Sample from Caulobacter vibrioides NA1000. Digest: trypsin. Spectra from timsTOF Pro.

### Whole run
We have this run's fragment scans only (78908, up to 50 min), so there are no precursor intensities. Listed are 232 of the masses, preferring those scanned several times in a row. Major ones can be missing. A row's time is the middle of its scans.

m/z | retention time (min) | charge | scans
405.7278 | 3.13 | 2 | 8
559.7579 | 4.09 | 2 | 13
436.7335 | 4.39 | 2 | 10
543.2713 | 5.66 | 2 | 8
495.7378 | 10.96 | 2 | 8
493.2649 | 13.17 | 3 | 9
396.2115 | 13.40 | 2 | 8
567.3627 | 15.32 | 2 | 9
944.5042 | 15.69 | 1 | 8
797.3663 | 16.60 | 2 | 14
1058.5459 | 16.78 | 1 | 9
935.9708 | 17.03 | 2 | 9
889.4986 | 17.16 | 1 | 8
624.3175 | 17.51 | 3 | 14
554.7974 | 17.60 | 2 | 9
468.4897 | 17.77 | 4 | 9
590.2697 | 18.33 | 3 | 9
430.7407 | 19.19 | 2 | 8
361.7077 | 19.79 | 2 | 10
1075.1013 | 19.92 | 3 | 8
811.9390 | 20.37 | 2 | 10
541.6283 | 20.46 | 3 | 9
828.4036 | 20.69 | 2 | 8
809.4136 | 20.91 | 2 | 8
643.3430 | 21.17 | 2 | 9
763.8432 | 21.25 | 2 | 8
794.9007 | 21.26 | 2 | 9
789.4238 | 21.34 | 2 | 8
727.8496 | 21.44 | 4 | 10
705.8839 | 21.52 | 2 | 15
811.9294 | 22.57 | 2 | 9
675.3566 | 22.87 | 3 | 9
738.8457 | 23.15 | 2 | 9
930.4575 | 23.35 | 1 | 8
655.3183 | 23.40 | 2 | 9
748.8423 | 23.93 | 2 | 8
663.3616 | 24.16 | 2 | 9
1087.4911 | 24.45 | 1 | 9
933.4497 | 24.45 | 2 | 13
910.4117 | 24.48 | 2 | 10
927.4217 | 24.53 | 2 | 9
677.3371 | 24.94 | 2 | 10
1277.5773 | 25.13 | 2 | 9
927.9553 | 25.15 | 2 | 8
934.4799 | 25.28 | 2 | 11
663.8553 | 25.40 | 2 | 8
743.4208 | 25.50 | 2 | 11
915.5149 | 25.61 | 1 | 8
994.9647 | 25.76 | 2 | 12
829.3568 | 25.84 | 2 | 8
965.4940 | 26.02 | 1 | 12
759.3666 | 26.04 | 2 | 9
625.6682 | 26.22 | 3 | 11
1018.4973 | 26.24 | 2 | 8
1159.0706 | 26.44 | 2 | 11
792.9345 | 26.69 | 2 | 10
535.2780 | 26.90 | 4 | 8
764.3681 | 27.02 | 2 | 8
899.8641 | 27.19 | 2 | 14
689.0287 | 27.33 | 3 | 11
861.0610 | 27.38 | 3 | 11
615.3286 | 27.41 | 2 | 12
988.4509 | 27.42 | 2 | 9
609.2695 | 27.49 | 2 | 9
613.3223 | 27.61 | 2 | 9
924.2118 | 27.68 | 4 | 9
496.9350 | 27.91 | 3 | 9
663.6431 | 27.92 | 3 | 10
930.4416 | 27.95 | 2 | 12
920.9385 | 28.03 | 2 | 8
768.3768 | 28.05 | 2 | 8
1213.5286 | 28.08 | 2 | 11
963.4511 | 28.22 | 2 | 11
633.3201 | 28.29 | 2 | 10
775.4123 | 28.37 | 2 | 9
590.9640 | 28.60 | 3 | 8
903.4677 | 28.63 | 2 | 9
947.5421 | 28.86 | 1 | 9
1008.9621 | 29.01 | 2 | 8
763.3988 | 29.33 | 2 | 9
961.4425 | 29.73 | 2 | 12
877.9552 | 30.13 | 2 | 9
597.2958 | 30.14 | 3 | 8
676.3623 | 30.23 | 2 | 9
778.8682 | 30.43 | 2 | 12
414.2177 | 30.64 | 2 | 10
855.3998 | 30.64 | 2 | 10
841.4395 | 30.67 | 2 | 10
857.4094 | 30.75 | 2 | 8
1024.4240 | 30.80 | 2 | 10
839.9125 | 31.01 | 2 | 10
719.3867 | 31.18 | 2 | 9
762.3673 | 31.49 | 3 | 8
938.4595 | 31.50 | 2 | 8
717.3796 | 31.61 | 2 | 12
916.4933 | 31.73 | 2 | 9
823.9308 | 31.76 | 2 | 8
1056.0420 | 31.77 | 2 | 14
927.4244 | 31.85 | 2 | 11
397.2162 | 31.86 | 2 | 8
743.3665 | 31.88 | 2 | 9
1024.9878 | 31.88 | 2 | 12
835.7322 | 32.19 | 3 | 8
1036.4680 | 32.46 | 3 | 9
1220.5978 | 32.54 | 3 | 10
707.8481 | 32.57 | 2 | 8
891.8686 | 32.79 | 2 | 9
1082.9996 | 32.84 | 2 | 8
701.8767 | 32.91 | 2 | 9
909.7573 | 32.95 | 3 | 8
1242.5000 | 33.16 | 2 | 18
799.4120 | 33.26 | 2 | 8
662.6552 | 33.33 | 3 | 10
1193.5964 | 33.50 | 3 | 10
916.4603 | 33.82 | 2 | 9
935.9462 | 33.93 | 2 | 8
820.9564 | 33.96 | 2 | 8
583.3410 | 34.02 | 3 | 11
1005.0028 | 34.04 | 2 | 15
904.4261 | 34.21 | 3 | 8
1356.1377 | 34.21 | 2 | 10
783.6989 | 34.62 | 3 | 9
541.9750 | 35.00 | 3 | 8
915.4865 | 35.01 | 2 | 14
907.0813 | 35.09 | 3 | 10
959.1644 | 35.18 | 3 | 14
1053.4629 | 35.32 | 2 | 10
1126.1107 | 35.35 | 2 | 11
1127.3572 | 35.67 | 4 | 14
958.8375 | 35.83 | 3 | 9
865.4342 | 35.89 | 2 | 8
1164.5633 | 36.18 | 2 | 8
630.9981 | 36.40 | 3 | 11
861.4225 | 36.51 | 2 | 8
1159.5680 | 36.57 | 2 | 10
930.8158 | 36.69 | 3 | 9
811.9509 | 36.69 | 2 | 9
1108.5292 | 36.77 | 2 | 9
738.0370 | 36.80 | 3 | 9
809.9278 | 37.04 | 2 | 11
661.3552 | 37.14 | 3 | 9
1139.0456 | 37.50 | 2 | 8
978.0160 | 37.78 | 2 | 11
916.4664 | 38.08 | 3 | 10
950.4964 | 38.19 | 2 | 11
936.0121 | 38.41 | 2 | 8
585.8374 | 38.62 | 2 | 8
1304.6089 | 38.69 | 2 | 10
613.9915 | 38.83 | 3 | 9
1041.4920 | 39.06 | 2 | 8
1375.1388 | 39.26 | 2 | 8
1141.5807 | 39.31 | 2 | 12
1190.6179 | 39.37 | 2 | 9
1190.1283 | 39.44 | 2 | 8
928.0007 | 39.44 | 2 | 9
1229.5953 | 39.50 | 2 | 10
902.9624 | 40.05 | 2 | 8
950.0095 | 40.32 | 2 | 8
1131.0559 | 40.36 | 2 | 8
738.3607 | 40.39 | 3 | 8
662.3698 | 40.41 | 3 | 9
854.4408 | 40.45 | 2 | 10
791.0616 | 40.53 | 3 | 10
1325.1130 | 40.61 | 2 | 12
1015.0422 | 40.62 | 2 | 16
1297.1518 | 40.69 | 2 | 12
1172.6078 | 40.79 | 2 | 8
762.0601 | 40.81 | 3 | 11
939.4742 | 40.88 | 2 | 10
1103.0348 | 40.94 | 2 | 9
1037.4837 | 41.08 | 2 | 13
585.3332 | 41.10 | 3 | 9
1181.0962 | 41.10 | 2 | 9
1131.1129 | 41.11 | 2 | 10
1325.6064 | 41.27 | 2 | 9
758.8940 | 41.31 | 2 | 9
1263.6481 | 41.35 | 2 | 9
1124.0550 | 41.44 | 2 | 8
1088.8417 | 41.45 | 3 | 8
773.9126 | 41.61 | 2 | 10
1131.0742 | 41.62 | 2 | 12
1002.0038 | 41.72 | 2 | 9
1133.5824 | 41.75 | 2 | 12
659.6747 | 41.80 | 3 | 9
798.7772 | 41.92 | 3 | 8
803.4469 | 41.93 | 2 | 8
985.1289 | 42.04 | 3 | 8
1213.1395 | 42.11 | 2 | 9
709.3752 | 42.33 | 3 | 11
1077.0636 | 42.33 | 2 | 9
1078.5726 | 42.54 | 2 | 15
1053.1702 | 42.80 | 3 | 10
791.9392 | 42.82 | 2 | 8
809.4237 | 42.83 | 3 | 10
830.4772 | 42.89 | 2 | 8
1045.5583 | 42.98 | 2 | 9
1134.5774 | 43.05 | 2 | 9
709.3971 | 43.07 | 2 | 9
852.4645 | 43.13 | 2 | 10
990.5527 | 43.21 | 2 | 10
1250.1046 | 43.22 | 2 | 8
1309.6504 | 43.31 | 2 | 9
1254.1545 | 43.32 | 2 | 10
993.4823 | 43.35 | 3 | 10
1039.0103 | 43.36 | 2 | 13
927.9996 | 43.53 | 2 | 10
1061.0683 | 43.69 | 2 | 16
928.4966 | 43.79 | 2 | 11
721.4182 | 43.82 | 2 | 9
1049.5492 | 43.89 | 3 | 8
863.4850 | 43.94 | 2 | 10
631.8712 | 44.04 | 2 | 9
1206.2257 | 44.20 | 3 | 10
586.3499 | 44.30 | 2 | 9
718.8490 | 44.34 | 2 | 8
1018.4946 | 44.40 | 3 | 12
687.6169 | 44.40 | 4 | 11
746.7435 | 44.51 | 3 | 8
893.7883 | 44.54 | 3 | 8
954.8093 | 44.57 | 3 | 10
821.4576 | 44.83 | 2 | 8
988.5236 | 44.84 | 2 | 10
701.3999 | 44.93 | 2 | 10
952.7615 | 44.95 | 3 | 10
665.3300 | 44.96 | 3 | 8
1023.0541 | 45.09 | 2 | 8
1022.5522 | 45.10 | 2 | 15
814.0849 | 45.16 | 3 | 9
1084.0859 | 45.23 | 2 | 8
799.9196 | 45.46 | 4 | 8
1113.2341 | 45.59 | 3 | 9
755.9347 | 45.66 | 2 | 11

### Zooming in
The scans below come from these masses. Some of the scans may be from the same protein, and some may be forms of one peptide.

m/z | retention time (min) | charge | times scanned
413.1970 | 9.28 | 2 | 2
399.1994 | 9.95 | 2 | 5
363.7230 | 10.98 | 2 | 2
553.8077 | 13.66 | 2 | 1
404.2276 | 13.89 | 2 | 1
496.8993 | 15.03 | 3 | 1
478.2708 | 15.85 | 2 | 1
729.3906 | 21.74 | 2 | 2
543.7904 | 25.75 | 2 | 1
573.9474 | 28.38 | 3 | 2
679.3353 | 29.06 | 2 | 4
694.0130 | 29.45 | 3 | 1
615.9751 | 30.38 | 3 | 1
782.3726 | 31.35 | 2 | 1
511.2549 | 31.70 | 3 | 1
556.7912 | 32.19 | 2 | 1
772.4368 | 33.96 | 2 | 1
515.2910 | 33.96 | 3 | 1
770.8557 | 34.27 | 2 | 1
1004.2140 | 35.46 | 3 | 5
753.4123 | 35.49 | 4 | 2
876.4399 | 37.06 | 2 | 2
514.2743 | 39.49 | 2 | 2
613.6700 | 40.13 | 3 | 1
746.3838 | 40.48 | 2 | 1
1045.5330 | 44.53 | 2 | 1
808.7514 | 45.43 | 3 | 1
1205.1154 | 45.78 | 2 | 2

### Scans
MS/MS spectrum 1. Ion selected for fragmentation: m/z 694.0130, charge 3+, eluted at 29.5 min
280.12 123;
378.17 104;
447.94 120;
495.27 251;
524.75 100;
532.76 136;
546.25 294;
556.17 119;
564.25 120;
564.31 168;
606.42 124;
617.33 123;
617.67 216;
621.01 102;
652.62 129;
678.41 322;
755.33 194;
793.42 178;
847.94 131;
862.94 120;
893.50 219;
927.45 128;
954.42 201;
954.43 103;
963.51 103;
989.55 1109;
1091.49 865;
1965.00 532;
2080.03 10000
Rank 1: N(+0.98)DRPAAEQAHPVDLYVGAR
Certainty: toss-up, 60%
Next best: NDRPAAEQ(+0.98)AHPVDLYVGAR - long shot, 5%
Assignments under the best match: 378.17 b7++ | 495.27 y9++ | 546.25 b10++ | 617.33 y17+++ | 617.67 y17+++ isotope | 678.41 y6+ | 755.33 b7+ | 793.42 y7+ | 954.42 b9+ | 989.55 y9+ | 1091.49 b10+ | 1965.00 y18+ | 2080.03 precursor+

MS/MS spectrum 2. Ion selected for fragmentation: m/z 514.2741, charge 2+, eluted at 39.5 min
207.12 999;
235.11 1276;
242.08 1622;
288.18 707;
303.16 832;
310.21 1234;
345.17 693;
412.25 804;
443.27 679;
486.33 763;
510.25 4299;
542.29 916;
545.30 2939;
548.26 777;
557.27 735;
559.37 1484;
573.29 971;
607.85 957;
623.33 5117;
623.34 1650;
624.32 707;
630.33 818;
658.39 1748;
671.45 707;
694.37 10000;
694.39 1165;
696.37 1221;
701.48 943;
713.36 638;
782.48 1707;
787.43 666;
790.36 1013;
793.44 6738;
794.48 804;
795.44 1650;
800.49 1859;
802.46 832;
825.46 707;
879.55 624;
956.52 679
Rank 1: AYVALFGMR
Certainty: near certain, 99%
Assignments: 235.11 b2+ | 510.25 y4+ | 623.33 y5+ | 694.37 y6+ | 793.44 y7+

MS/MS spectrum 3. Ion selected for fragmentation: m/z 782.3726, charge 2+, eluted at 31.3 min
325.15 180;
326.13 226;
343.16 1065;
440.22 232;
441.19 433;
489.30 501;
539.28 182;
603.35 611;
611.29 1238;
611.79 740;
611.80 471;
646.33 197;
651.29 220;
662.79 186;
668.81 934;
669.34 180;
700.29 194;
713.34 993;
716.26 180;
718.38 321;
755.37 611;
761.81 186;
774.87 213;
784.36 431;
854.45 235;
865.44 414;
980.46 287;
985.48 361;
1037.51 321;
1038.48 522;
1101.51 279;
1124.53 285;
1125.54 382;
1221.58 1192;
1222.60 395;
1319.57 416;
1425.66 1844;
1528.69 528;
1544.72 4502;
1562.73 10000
Rank 1: LNDPSGDFDNLGATK
Certainty: near certain, 99%
Assignments: 325.15 b3-H2O+ | 343.16 b3+ | 440.22 b4+ | 489.30 y5+ | 603.35 y6+ | 611.29 y12++ | 668.81 y13++ | 718.38 y7+ | 865.44 y8+ | 980.46 y9+ | 1037.51 y10+ | 1124.53 y11+ | 1125.54 y11+ isotope | 1221.58 y12+ | 1319.57 y13-NH3+

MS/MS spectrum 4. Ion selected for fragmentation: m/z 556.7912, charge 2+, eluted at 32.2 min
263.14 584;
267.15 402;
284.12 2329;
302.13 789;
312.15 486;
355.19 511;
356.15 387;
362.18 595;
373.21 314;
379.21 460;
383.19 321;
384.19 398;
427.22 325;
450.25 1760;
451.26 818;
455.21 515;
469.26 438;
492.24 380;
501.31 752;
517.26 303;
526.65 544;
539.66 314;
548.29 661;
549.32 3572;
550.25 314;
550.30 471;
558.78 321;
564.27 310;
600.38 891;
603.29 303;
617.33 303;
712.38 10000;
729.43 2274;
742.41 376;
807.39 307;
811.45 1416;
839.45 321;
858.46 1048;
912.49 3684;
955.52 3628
Rank 1: AETVYVAGFR
Certainty: near certain, 99%
Assignments: 263.14 internal VY | 284.12 b3-H2O+ | 302.13 b3+ | 362.18 y3-NH3+ | 379.21 y3+ | 450.25 y4+ | 549.32 y5+ | 564.27 b5+ | 712.38 y6+ | 811.45 y7+ | 912.49 y8+

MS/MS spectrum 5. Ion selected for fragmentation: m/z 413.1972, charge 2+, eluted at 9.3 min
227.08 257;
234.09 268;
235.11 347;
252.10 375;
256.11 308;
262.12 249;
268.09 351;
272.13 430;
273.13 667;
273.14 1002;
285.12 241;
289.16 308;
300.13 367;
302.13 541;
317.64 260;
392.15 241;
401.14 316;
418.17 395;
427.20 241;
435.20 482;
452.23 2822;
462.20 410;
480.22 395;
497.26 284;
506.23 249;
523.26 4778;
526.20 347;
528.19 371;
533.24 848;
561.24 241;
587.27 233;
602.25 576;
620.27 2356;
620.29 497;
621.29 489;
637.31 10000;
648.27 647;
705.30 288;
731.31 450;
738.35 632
Rank 1: STNAYNR
Certainty: near certain, 99%
Assignments: 235.11 internal AY | 272.13 y2-NH3+ | 285.12 b3-H2O+ | 289.16 y2+ | 435.20 y3-NH3+ | 452.23 y3+ | 506.23 y4-NH3+ | 523.26 y4+ | 620.27 y5-NH3+ | 637.31 y5+ | 738.35 y6+

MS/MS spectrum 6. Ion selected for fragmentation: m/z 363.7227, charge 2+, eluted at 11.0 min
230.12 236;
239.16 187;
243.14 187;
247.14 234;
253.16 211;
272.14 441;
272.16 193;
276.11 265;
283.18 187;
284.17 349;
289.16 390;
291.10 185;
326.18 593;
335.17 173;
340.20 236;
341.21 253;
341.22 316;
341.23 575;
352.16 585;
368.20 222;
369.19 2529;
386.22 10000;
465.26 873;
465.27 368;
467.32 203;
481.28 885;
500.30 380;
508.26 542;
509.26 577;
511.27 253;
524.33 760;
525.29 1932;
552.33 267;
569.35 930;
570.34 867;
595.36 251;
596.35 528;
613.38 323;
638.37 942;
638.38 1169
Rank 1: ALRPGGR
Certainty: likely, 80%
Assignments: 272.14 y3-NH3+ | 289.16 y3+ | 341.23 b3+ | 368.20 y4-H2O+ | 369.19 y4-NH3+ | 386.22 y4+ | 524.33 a6+ | 525.29 y5-NH3+ | 552.33 b6+ | 638.38 y6-NH3+

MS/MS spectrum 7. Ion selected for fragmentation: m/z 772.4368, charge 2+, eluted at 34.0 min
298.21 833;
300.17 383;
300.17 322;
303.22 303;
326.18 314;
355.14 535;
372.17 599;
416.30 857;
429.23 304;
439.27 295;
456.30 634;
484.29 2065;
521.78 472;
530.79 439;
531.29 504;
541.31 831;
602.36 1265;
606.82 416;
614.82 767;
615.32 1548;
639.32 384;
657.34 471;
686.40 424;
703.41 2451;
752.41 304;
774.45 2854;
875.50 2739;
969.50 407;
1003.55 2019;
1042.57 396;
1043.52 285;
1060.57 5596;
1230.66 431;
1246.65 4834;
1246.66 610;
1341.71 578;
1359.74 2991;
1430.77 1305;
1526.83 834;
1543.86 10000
Rank 1: LAIWGQTATGELKR
Certainty: near certain, 99%
Assignments: 298.21 b3+ | 303.22 y2+ | 372.17 internal WGQ | 416.30 y3+ | 456.30 a4+ | 484.29 b4+ | 521.78 y10-H2O++ | 530.79 y10++ | 531.29 y10++ isotope | 541.31 b5+ | 602.36 y5+ | 615.32 y11-NH3++ | 703.41 y6+ | 752.41 b7-H2O+ | 774.45 y7+ | 875.50 y8+ | 1003.55 y9+ | 1042.57 y10-H2O+ | 1060.57 y10+ | 1246.65 y11+ | 1359.74 y12+ | 1430.77 y13+ | 1543.86 precursor+

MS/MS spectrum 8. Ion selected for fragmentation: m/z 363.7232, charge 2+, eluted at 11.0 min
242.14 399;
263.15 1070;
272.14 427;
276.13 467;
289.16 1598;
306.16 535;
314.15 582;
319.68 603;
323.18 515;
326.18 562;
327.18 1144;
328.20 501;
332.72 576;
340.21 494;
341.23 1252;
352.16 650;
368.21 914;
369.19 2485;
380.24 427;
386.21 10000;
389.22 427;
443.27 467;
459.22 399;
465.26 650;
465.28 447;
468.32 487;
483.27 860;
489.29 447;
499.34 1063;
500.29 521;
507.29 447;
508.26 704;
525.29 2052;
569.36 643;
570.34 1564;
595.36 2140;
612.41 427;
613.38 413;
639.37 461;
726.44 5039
Rank 1: ALRPGGR
Certainty: very likely, 95%
Assignments: 263.15 y5-NH3++ | 272.14 y3-NH3+ | 289.16 y3+ | 319.68 y6-NH3++ | 328.20 y6++ | 341.23 b3+ | 368.21 y4-H2O+ | 369.19 y4-NH3+ | 386.21 y4+ | 525.29 y5-NH3+ | 726.44 precursor+

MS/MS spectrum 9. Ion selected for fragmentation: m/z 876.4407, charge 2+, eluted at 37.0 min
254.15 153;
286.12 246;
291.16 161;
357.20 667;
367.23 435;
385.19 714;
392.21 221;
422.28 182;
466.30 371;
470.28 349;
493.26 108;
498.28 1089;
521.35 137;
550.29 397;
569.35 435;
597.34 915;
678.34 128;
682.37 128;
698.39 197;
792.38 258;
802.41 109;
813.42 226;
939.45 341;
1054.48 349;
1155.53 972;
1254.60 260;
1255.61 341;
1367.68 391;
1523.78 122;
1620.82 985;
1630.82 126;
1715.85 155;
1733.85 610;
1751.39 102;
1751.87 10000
Rank 1: MPGVLVTDFNQGTTSGK
Certainty: near certain, 99%
Assignments: 254.15 internal PGV | 286.12 b3+ | 291.16 y3+ | 357.20 a4+ | 367.23 internal PGVL | 385.19 b4+ | 392.21 y4+ | 466.30 internal PGVLV | 470.28 a5+ | 493.26 y5+ | 498.28 b5+ | 550.29 y6+ | 569.35 a6+ | 597.34 b6+ | 678.34 y7+ | 698.39 b7+ | 792.38 y8+ | 802.41 y16-NH3++ | 813.42 b8+ | 939.45 y9+ | 1054.48 y10+ | 1155.53 y11+ | 1254.60 y12+ | 1255.61 y12+ isotope | 1367.68 y13+ | 1523.78 y15+ | 1620.82 y16+ | 1751.87 precursor+

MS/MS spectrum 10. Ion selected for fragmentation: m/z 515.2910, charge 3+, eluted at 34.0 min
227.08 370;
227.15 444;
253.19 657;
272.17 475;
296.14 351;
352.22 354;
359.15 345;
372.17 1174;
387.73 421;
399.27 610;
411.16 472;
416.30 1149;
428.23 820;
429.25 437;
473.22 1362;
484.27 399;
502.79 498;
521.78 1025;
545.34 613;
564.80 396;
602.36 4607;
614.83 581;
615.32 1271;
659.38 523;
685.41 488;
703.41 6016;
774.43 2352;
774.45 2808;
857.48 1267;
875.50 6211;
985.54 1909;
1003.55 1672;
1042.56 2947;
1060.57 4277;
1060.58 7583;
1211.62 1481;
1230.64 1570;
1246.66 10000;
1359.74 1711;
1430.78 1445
The same neutral mass as scan 7, in a different charge state and at about the same time. The peaks in common include that scan's y6+, y7+, y8+, y9+, y10+, y11+, y12+ and y13+.
Rank 1: LAIWGQTATGELKR
Certainty: near certain, 99%
Assignments: 372.17 internal WGQ | 387.73 y7++ | 399.27 y3-NH3+ | 416.30 y3+ | 429.25 y8-H2O++ | 473.22 internal WGQT | 521.78 y10-H2O++ | 545.34 y4+ | 602.36 y5+ | 614.83 y11-H2O++ | 615.32 y11-NH3++ | 685.41 y6-H2O+ | 703.41 y6+ | 774.45 y7+ | 857.48 y8-H2O+ | 875.50 y8+ | 985.54 y9-H2O+ | 1003.55 y9+ | 1042.56 y10-H2O+ | 1060.57 y10+ | 1246.66 y11+ | 1359.74 y12+ | 1430.78 y13+

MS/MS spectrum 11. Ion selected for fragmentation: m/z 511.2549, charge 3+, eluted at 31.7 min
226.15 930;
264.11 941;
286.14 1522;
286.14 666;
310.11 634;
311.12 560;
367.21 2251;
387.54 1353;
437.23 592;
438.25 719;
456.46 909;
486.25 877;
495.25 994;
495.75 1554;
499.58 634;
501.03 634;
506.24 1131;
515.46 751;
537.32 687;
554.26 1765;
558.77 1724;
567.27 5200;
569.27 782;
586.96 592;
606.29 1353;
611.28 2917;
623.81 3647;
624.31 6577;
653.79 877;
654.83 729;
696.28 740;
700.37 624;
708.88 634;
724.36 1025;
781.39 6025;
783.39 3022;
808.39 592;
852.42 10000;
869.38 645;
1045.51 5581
Rank 1: DGLLSGHAGLGYSER
Certainty: near certain, 99%
Assignments: 286.14 b3+ | 486.25 y9-H2O++ | 495.25 y9++ | 554.26 y4+ | 558.77 y11-NH3++ | 567.27 y11++ | 611.28 y5+ | 623.81 y12++ | 724.36 y6+ | 781.39 y7+ | 808.39 b9+ | 852.42 y8+

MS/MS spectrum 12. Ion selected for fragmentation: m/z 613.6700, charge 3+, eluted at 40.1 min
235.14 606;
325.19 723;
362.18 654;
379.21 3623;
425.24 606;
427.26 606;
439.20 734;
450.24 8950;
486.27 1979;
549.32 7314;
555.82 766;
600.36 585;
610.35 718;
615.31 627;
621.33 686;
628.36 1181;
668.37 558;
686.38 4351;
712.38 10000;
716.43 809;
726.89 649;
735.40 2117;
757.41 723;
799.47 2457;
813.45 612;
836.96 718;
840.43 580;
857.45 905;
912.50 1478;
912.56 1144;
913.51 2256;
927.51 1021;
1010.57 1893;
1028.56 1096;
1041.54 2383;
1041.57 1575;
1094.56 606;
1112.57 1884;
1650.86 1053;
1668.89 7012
Relative to scan 4, this peptide measures about 726.42 Da heavier. Recurring here: that scan's y3+, y4+, y5+, y6+ and y8+. Shifted by that mass: that scan's b3+ to 1028.56 (b10+ here).
Rank 1: AVSLIDKAETVYVAGFR
Certainty: near certain, 99%
Assignments: 362.18 y3-NH3+ | 379.21 y3+ | 450.24 y4+ | 549.32 y5+ | 686.38 b13-H2O++ | 712.38 y6+ | 912.50 y8+ | 927.51 b9+ | 1028.56 b10+ | 1041.54 y9+ | 1094.56 y10-H2O+ | 1112.57 y10+ | 1668.89 y15+

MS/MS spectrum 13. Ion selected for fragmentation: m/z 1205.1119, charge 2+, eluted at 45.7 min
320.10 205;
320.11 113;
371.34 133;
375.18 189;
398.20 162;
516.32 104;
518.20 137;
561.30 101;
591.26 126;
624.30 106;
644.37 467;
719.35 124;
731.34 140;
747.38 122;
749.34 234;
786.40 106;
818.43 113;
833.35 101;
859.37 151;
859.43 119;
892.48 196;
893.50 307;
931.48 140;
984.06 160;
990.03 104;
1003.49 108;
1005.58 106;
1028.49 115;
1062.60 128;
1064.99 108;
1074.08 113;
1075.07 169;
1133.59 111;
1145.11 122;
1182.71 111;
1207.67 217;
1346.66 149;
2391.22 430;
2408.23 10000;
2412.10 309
Rank 1: MMGLSQTQVADALGITFQQIQK with an M+1 precursor
Certainty: toss-up, 55%
Next best: MMGLSQTQ(+0.98)VADALGITFQQIQK - long shot, 35%
Assignments under the best match: 320.11 b3+ | 516.32 y4+ | 644.37 y5+ | 731.34 b7-H2O+ | 749.34 b7+ | 859.37 b8-H2O+ | 892.48 y7+ | 1005.58 y8+ | 1062.60 y9+ | 1346.66 b13+

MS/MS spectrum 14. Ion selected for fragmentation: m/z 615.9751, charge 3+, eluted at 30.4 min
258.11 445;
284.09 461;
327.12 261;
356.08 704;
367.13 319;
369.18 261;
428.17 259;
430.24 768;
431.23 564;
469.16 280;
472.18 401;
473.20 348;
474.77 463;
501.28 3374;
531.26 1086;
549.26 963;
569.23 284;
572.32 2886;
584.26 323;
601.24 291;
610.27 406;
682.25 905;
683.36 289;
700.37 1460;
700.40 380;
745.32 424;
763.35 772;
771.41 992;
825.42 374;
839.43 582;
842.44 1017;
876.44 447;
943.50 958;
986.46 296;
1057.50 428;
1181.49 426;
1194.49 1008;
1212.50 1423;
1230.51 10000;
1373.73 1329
Rank 1: GSAQEPGYLTAAQAASAPR
Certainty: very likely, 90%
Assignments: 430.24 y4+ | 431.23 internal PGYL | 473.20 b5+ | 501.28 y5+ | 572.32 y6+ | 683.36 y7-NH3+ | 700.37 y7+ | 771.41 y8+ | 825.42 y9-NH3+ | 842.44 y9+ | 943.50 y10+ | 986.46 b10-H2O+ | 1057.50 b11-H2O+ | 1373.73 y14+

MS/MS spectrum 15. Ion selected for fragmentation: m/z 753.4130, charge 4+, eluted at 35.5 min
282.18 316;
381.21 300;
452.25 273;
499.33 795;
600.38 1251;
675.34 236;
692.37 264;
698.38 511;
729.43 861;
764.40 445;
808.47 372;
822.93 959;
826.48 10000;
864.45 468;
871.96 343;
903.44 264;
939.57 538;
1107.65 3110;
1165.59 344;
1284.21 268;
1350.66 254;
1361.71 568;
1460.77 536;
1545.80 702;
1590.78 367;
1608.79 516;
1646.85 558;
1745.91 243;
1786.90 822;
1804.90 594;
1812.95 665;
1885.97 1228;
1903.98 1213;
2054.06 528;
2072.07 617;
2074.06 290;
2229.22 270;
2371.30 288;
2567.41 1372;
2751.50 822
Rank 1: TGTPSPVAATEPVRDEPVVPAIPETPVRK
Certainty: very likely, 90%
Assignments: 282.18 internal PAI | 381.21 internal PSPV | 452.25 internal PSPVA | 499.33 y4+ | 600.38 y5+ | 729.43 y6+ | 764.40 b9-H2O+ | 808.47 y7-H2O+ | 826.48 y7+ | 939.57 y8+ | 1107.65 y10+ | 1284.21 y24++ | 1590.78 b16-H2O+ | 1608.79 b16+ | 1786.90 b18-H2O+ | 1804.90 b18+ | 1885.97 b19-H2O+ | 1903.98 b19+ | 2054.06 b21-H2O+ | 2072.07 b21+ | 2229.22 y20+ | 2371.30 y22+ | 2567.41 y24+ | 2751.50 y26+

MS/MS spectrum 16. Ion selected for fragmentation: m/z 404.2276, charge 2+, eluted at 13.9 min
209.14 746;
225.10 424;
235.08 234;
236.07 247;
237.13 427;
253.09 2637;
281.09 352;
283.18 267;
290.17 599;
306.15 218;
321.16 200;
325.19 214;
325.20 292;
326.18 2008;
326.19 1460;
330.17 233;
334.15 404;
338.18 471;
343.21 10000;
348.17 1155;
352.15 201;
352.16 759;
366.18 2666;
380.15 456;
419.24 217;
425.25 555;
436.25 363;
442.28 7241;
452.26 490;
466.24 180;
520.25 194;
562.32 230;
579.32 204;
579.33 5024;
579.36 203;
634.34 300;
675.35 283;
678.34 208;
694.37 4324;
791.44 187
Rank 1: IDHVPAR
Certainty: near certain, 99%
Assignments: 225.10 internal DH-CO | 253.09 internal DH | 290.17 y5++ | 326.18 y3-NH3+ | 343.21 y3+ | 348.17 b3-H2O+ | 352.16 internal DHV | 366.18 b3+ | 425.25 y4-NH3+ | 442.28 y4+ | 579.33 y5+ | 694.37 y6+

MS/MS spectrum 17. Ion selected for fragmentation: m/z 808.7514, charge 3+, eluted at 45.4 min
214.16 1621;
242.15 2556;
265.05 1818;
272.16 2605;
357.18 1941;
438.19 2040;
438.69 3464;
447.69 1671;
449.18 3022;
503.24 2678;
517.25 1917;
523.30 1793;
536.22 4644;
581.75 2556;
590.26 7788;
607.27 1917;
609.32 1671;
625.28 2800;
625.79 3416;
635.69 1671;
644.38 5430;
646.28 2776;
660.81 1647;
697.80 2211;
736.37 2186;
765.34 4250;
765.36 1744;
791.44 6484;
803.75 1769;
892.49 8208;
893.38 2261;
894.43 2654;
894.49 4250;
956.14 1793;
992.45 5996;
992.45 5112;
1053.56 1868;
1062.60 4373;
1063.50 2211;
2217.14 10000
Rank 1: M(+15.99)MGLSQTQVADALGITFQQIQK
Certainty: toss-up, 55%
Next best: MM(+15.99)GLSQTQVADALGITFQQIQK - long shot, 35%
Assignments under the best match: 357.18 internal VADA | 449.18 b4+ | 536.22 b5+ | 644.38 y5+ | 646.28 b6-H2O+ | 765.34 b7+ | 791.44 y6+ | 892.49 y7+ | 893.38 b8+ | 992.45 b9+ | 1062.60 y9+ | 1063.50 b10+

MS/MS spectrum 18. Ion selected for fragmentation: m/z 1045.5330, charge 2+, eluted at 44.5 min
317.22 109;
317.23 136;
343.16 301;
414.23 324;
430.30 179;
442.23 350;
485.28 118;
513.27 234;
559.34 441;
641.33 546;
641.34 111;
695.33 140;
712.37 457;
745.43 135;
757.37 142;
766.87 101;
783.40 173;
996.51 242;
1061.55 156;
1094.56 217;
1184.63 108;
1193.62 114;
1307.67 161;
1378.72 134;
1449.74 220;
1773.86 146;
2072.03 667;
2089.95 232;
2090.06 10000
Rank 1: LGGDVAQAANVDYAWELIGK
Certainty: near certain, 99%
Assignments: 317.22 y3+ | 343.16 b4+ | 414.23 a5+ | 430.30 y4+ | 442.23 b5+ | 513.27 b6+ | 559.34 y5+ | 641.33 b7+ | 695.33 b8-NH3+ | 712.37 b8+ | 745.43 y6+ | 783.40 b9+ | 996.51 b11+ | 1094.56 y9+ | 1193.62 y10+ | 1307.67 y11+ | 1378.72 y12+ | 1449.74 y13+ | 1773.86 b17+ | 2090.06 precursor+

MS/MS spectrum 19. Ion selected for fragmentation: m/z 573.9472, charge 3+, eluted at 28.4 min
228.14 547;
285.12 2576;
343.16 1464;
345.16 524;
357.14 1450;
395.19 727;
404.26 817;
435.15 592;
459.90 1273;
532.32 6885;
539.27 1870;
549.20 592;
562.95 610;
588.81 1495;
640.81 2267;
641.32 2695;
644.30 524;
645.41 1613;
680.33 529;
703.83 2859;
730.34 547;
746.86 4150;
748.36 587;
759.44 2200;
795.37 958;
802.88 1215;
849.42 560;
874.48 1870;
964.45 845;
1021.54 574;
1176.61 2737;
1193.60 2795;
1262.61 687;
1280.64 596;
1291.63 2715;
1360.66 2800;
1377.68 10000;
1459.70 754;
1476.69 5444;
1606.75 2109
Compared with scan 3, this peptide measures about 156.09 Da heavier. Shared peaks include scan 3's b3+. Shifted by that mass: scan 3's y5+ to 645.41 (y6+ here), y6+ to 759.44 (y7+ here), y7+ to 874.48 (y8+ here), y8+ to 1021.54 (y9+ here), y10+ to 1193.60 (y11+ here).
Rank 1: LNDPSGDFDNLGATKR
Certainty: near certain, 99%
Assignments: 228.14 b2+ | 343.16 b3+ | 357.14 internal DPSG | 404.26 y3+ | 435.15 internal GDFD | 459.90 y13+++ | 532.32 y5+ | 640.81 y12++ | 641.32 y12++ isotope | 645.41 y6+ | 680.33 y13-H2O++ | 746.86 y14++ | 759.44 y7+ | 795.37 y15-NH3++ | 874.48 y8+ | 1021.54 y9+ | 1193.60 y11+ | 1262.61 y12-H2O+ | 1280.64 y12+ | 1360.66 y13-NH3+ | 1377.68 y13+ | 1606.75 y15+

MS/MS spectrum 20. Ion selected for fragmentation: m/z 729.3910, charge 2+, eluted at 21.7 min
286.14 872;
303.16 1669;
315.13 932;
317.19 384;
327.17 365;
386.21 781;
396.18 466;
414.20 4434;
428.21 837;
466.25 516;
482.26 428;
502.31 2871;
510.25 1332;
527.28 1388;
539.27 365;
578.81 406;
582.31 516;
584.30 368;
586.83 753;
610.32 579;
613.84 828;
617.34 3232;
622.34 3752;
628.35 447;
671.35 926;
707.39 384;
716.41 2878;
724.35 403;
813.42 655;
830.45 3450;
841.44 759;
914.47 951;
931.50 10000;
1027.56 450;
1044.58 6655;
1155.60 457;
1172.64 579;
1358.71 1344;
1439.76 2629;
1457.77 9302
Rank 1: VSTPAATIWDAGLR
Certainty: toss-up, 50%
Assignments: 286.14 internal STP | 466.25 y8++ | 527.28 b6+ | 610.32 b7-H2O+ | 671.35 y13-NH3++ | 813.42 y7-NH3+ | 830.45 y7+ | 914.47 y8-NH3+ | 931.50 y8+ | 1358.71 y13+ | 1457.77 precursor+

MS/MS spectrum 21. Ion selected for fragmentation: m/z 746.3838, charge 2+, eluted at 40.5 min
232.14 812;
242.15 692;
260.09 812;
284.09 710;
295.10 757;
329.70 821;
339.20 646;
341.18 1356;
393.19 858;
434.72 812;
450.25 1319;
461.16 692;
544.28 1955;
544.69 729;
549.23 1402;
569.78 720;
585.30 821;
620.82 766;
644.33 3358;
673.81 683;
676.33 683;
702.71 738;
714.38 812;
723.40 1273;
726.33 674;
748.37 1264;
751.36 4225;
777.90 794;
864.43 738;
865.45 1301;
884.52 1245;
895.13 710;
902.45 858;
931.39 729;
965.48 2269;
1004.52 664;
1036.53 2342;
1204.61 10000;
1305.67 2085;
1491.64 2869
Rank 1: VSTPAATIWDAGFR
Certainty: near certain, 99%
Assignments: 341.18 internal TPAA | 450.25 y4+ | 644.33 y12-H2O++ | 723.40 b8-H2O+ | 751.36 y6+ | 864.43 y7+ | 965.48 y8+ | 1036.53 y9+ | 1204.61 y11+ | 1305.67 y12+

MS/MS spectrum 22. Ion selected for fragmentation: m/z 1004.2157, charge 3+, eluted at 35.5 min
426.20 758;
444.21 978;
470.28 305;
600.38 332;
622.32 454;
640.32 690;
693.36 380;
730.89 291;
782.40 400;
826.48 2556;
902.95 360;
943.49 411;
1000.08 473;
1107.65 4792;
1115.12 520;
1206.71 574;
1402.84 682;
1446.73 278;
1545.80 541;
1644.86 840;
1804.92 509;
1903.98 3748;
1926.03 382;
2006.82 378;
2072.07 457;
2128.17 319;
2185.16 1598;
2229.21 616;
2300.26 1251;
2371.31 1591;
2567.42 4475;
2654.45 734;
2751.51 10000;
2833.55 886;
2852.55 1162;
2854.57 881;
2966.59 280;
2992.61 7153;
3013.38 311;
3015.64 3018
Same neutral mass as scan 15, at another charge and at about the same time. Recurring here: scan 15's b21+, y5+, y7+, y10+, y20+, y22+, y24+ and y26+.
Rank 1: TGTPSPVAATEPVRDEPVVPAIPETPVRK
Certainty: near certain, 99%
Assignments: 426.20 b5-H2O+ | 444.21 b5+ | 470.28 y8++ | 600.38 y5+ | 622.32 b7-H2O+ | 640.32 b7+ | 693.36 b8-H2O+ | 782.40 b9+ | 826.48 y7+ | 902.95 b18++ | 943.49 b19-H2O++ | 1000.08 y18++ | 1107.65 y10+ | 1115.12 y20++ | 1206.71 y11+ | 1402.84 y13+ | 1804.92 b18+ | 1903.98 b19+ | 2072.07 b21+ | 2128.17 y19+ | 2185.16 b22+ | 2229.21 y20+ | 2300.26 y21+ | 2371.31 y22+ | 2567.42 y24+ | 2654.45 y25+ | 2751.51 y26+ | 2852.55 y27+

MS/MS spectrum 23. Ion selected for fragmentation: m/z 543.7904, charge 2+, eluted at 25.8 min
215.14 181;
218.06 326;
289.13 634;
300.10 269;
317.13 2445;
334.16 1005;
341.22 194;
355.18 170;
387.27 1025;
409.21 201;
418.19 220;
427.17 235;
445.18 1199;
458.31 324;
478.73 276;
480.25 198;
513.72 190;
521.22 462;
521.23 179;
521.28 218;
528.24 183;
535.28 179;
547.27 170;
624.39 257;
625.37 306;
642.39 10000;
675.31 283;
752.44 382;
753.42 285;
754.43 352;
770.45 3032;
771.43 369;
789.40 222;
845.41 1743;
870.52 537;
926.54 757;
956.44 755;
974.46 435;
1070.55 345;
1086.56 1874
Rank 1: C(+57.02)GVQPSAIVR
Certainty: near certain, 99%
Assignments: 218.06 b2+ | 289.13 a3+ | 317.13 b3+ | 387.27 y3+ | 427.17 b4-H2O+ | 445.18 b4+ | 458.31 y4+ | 535.28 precursor-NH3++ | 624.39 y6-H2O+ | 625.37 y6-NH3+ | 642.39 y6+ | 752.44 y7-H2O+ | 753.42 y7-NH3+ | 770.45 y7+ | 926.54 y9+
Looks chimeric with: IEGLEHFDK, 2+, precursor 544.28. Ions: 409.21 y3+ | 675.31 y5+ | 845.41 y7+ | 974.46 y8+

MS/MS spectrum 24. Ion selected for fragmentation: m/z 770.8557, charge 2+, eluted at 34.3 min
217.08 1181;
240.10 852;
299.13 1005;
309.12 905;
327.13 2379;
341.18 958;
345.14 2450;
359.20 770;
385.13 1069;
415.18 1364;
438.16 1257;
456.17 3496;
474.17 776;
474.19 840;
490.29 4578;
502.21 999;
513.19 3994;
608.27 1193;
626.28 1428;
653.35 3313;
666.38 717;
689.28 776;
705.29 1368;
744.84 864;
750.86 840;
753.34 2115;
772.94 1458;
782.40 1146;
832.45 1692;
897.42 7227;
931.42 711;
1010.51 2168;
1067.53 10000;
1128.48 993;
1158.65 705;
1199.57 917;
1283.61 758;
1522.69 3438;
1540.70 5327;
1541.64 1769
Rank 1: EGASEGLDEYLETK
Certainty: near certain, 99%
Assignments: 217.08 internal SE | 240.10 b3-H2O+ | 327.13 b4-H2O+ | 345.14 b4+ | 359.20 y3-H2O+ | 415.18 internal EGLD | 456.17 b5-H2O+ | 474.19 b5+ | 490.29 y4+ | 513.19 b6-H2O+ | 626.28 b7-H2O+ | 653.35 y5+ | 782.40 y6+ | 897.42 y7+ | 1010.51 y8+ | 1067.53 y9+ | 1283.61 y11+ | 1540.70 precursor+

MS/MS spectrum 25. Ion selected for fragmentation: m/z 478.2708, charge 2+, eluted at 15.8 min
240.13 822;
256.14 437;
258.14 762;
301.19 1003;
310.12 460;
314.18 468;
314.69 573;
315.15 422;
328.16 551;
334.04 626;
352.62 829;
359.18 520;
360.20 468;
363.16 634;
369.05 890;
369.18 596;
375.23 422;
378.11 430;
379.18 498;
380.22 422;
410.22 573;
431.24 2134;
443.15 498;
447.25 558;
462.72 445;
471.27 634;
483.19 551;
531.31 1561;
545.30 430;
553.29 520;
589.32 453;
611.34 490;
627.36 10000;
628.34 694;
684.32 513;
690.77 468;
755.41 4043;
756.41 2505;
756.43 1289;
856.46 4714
Rank 1: VTGAPVAQGR
Certainty: near certain, 99%
Assignments: 240.13 b3-H2O+ | 258.14 b3+ | 360.20 y3+ | 431.24 y4+ | 627.36 y6+ | 755.41 y8+ | 856.46 y9+

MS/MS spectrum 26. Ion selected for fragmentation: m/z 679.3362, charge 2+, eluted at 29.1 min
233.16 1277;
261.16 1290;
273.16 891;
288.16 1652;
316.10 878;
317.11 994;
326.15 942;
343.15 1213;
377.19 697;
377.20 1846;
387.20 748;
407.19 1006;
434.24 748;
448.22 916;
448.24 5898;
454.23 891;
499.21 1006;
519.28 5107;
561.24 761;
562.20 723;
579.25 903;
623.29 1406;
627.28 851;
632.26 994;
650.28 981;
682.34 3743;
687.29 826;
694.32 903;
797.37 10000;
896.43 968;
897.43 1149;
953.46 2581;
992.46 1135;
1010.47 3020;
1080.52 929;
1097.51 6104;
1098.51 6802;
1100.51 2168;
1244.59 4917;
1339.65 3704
Rank 1: IFSGGVDYAATEK
Certainty: near certain, 99%
Assignments: 233.16 a2+ | 261.16 b2+ | 377.20 y3+ | 387.20 b4-H2O+ | 407.19 internal YAAT | 448.24 y4+ | 519.28 y5+ | 682.34 y6+ | 797.37 y7+ | 896.43 y8+ | 953.46 y9+ | 992.46 y10-H2O+ | 1010.47 y10+ | 1097.51 y11+ | 1098.51 y11+ isotope | 1244.59 y12+

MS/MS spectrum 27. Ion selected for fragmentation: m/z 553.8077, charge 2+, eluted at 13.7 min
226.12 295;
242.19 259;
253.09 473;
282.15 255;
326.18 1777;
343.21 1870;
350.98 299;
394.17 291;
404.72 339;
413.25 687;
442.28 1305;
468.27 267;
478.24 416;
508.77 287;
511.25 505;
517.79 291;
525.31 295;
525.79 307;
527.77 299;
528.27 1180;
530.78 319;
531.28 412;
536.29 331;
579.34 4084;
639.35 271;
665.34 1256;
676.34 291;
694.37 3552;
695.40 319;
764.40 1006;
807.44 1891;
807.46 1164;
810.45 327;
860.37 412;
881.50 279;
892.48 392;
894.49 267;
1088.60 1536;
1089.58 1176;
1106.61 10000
Compared with scan 16, this peptide measures about 299.16 Da heavier. The peaks in common include that scan's y3+, y4+, y5+ and y6+. Shifted by that mass: that scan's b3+ to 665.34 (b6+ here).
Rank 1: GNKIDHVPAR
Certainty: near certain, 99%
Assignments: 242.19 internal KI | 282.15 b3-H2O+ | 326.18 y3-NH3+ | 343.21 y3+ | 413.25 b4+ | 442.28 y4+ | 468.27 y8++ | 511.25 b5-NH3+ | 528.27 b5+ | 579.34 y5+ | 665.34 b6+ | 676.34 y6-H2O+ | 694.37 y6+ | 764.40 b7+ | 807.44 y7+ | 1106.61 precursor+

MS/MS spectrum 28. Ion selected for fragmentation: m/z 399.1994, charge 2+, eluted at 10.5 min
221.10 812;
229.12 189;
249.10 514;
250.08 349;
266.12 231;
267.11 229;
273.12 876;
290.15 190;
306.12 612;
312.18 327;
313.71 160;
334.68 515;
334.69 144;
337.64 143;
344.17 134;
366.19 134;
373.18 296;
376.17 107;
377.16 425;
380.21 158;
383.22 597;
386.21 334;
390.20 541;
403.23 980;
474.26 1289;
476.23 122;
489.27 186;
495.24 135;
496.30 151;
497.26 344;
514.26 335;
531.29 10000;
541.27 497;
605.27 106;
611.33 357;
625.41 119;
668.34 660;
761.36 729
Rank 1: EHGALDR
Certainty: near certain, 99%
Assignments: 229.12 internal LD | 249.10 b2-H2O+ | 266.12 internal HGA | 267.11 b2+ | 273.12 y2-NH3+ | 290.15 y2+ | 306.12 b3-H2O+ | 334.68 y6++ | 377.16 b4-H2O+ | 386.21 y3-NH3+ | 390.20 precursor-H2O++ | 403.23 y3+ | 474.26 y4+ | 514.26 y5-NH3+ | 531.29 y5+ | 605.27 b6-H2O+ | 668.34 y6+

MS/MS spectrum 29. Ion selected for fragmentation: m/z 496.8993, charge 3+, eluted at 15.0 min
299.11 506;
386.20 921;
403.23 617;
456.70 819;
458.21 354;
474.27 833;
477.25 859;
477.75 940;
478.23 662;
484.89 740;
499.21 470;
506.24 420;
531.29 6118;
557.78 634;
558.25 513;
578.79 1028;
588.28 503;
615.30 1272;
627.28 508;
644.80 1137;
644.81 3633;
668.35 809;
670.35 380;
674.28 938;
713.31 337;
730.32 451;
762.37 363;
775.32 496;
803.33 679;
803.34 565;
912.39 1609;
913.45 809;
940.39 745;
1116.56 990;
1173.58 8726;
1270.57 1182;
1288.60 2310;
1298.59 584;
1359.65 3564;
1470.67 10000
Relative to scan 28, the neutral mass is about 691.29 Da heavier. Shared peaks include scan 28's y3+, y4+, y5+ and y6+.
Rank 1: EADGYREHGALDR
Certainty: near certain, 99%
Assignments: 386.20 y3-NH3+ | 403.23 y3+ | 474.27 y4+ | 477.25 y8++ | 477.75 y8++ isotope | 499.21 b9-H2O++ | 506.24 internal GYRE | 531.29 y5+ | 578.79 y10-NH3++ | 644.81 y11++ | 668.35 y6+ | 674.28 b6-H2O+ | 803.33 b7-H2O+ | 940.39 b8-H2O+ | 1116.56 y9+ | 1173.58 y10+ | 1270.57 y11-H2O+ | 1288.60 y11+ | 1359.65 y12+

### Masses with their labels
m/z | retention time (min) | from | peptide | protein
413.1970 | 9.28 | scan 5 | STNAYNR | TonB-dependent receptor (A0A0H3C8C8)
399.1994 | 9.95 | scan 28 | EHGALDR | TonB-dependent receptor (A0A0H3C8C8)
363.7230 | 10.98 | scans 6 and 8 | ALRPGGR | Methyltransferase (A0A0H3CDJ7)
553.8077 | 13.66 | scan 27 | GNKIDHVPAR | TonB-dependent receptor (A0A0H3C8C8)
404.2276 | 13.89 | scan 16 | IDHVPAR | TonB-dependent receptor (A0A0H3C8C8)
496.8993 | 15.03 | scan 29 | EADGYREHGALDR | TonB-dependent receptor (A0A0H3C8C8)
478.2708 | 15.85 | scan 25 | VTGAPVAQGR | TonB-dependent receptor (A0A0H3C632)
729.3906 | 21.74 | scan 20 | VSTPAATIWDAGLR (uncertain) | a variant or close relative of TonB-dependent receptor (A0A0H3C632), if the peptide is right
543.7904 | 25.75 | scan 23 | C(+57.02)GVQPSAIVR | iolR
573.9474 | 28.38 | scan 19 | LNDPSGDFDNLGATKR | TonB-dependent receptor (A0A0H3C8C8)
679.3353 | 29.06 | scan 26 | IFSGGVDYAATEK | TonB-dependent receptor (A0A0H3C8C8)
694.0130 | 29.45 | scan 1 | N(+0.98)DRPAAEQAHPVDLYVGAR (uncertain) | Xre-family transcriptional regulator (A0A0H3C9Q5), if the peptide is right
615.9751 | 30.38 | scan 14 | GSAQEPGYLTAAQAASAPR | TonB-dependent receptor (A0A0H3C8C8)
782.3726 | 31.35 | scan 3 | LNDPSGDFDNLGATK | TonB-dependent receptor (A0A0H3C8C8)
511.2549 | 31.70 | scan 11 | DGLLSGHAGLGYSER | iolR
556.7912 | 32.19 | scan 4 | AETVYVAGFR | iolR
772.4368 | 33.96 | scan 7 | LAIWGQTATGELKR | TonB-dependent receptor (A0A0H3C8C8)
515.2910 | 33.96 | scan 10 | LAIWGQTATGELKR | TonB-dependent receptor (A0A0H3C8C8)
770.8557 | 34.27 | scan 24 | EGASEGLDEYLETK | Succinic semialdehyde dehydrogenase (A0A0H3CEE2)
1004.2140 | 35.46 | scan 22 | TGTPSPVAATEPVRDEPVVPAIPETPVRK | nuoD
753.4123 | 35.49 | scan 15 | TGTPSPVAATEPVRDEPVVPAIPETPVRK | nuoD
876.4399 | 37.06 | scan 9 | MPGVLVTDFNQGTTSGK | TonB-dependent receptor (A0A0H3C8C8)
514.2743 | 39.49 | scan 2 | AYVALFGMR | Bcr/CflA family efflux transporter (A0A0H3C6Z2)
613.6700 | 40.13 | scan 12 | AVSLIDKAETVYVAGFR | iolR
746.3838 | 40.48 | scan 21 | VSTPAATIWDAGFR | TonB-dependent receptor (A0A0H3C632)
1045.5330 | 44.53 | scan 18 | LGGDVAQAANVDYAWELIGK | TonB-dependent receptor (A0A0H3C8C8)
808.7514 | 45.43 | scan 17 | M(+15.99)MGLSQTQVADALGITFQQIQK (site uncertain) | Xre-family transcriptional regulator (A0A0H3C9Q5)
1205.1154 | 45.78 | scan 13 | MMGLSQTQVADALGITFQQIQK with an M+1 precursor (uncertain) | Xre-family transcriptional regulator (A0A0H3C9Q5)

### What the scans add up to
- Scans 3, 5, 7, 9, 10, 14, 16, 18, 19, 26, 27, 28 and 29: 12 peptides of TonB-dependent receptor (CCNA_01859, A0A0H3C8C8). These scans cover residues 63-99, 210-222, 248-273, 501-514, 516-531 and 571-593 of its 677 residues.
- Scans 4, 11, 12 and 23: 4 peptides of Transcriptional regulator IolR (iolR, A0A0H3C954). These scans cover residues 58-67, 86-100 and 145-161 of its 291 residues.
- Scans 21 and 25: 2 peptides of TonB-dependent receptor (CCNA_00700, A0A0H3C632). These scans cover residues 524-533 and 579-592 of its 641 residues. Scan 20 may belong here too.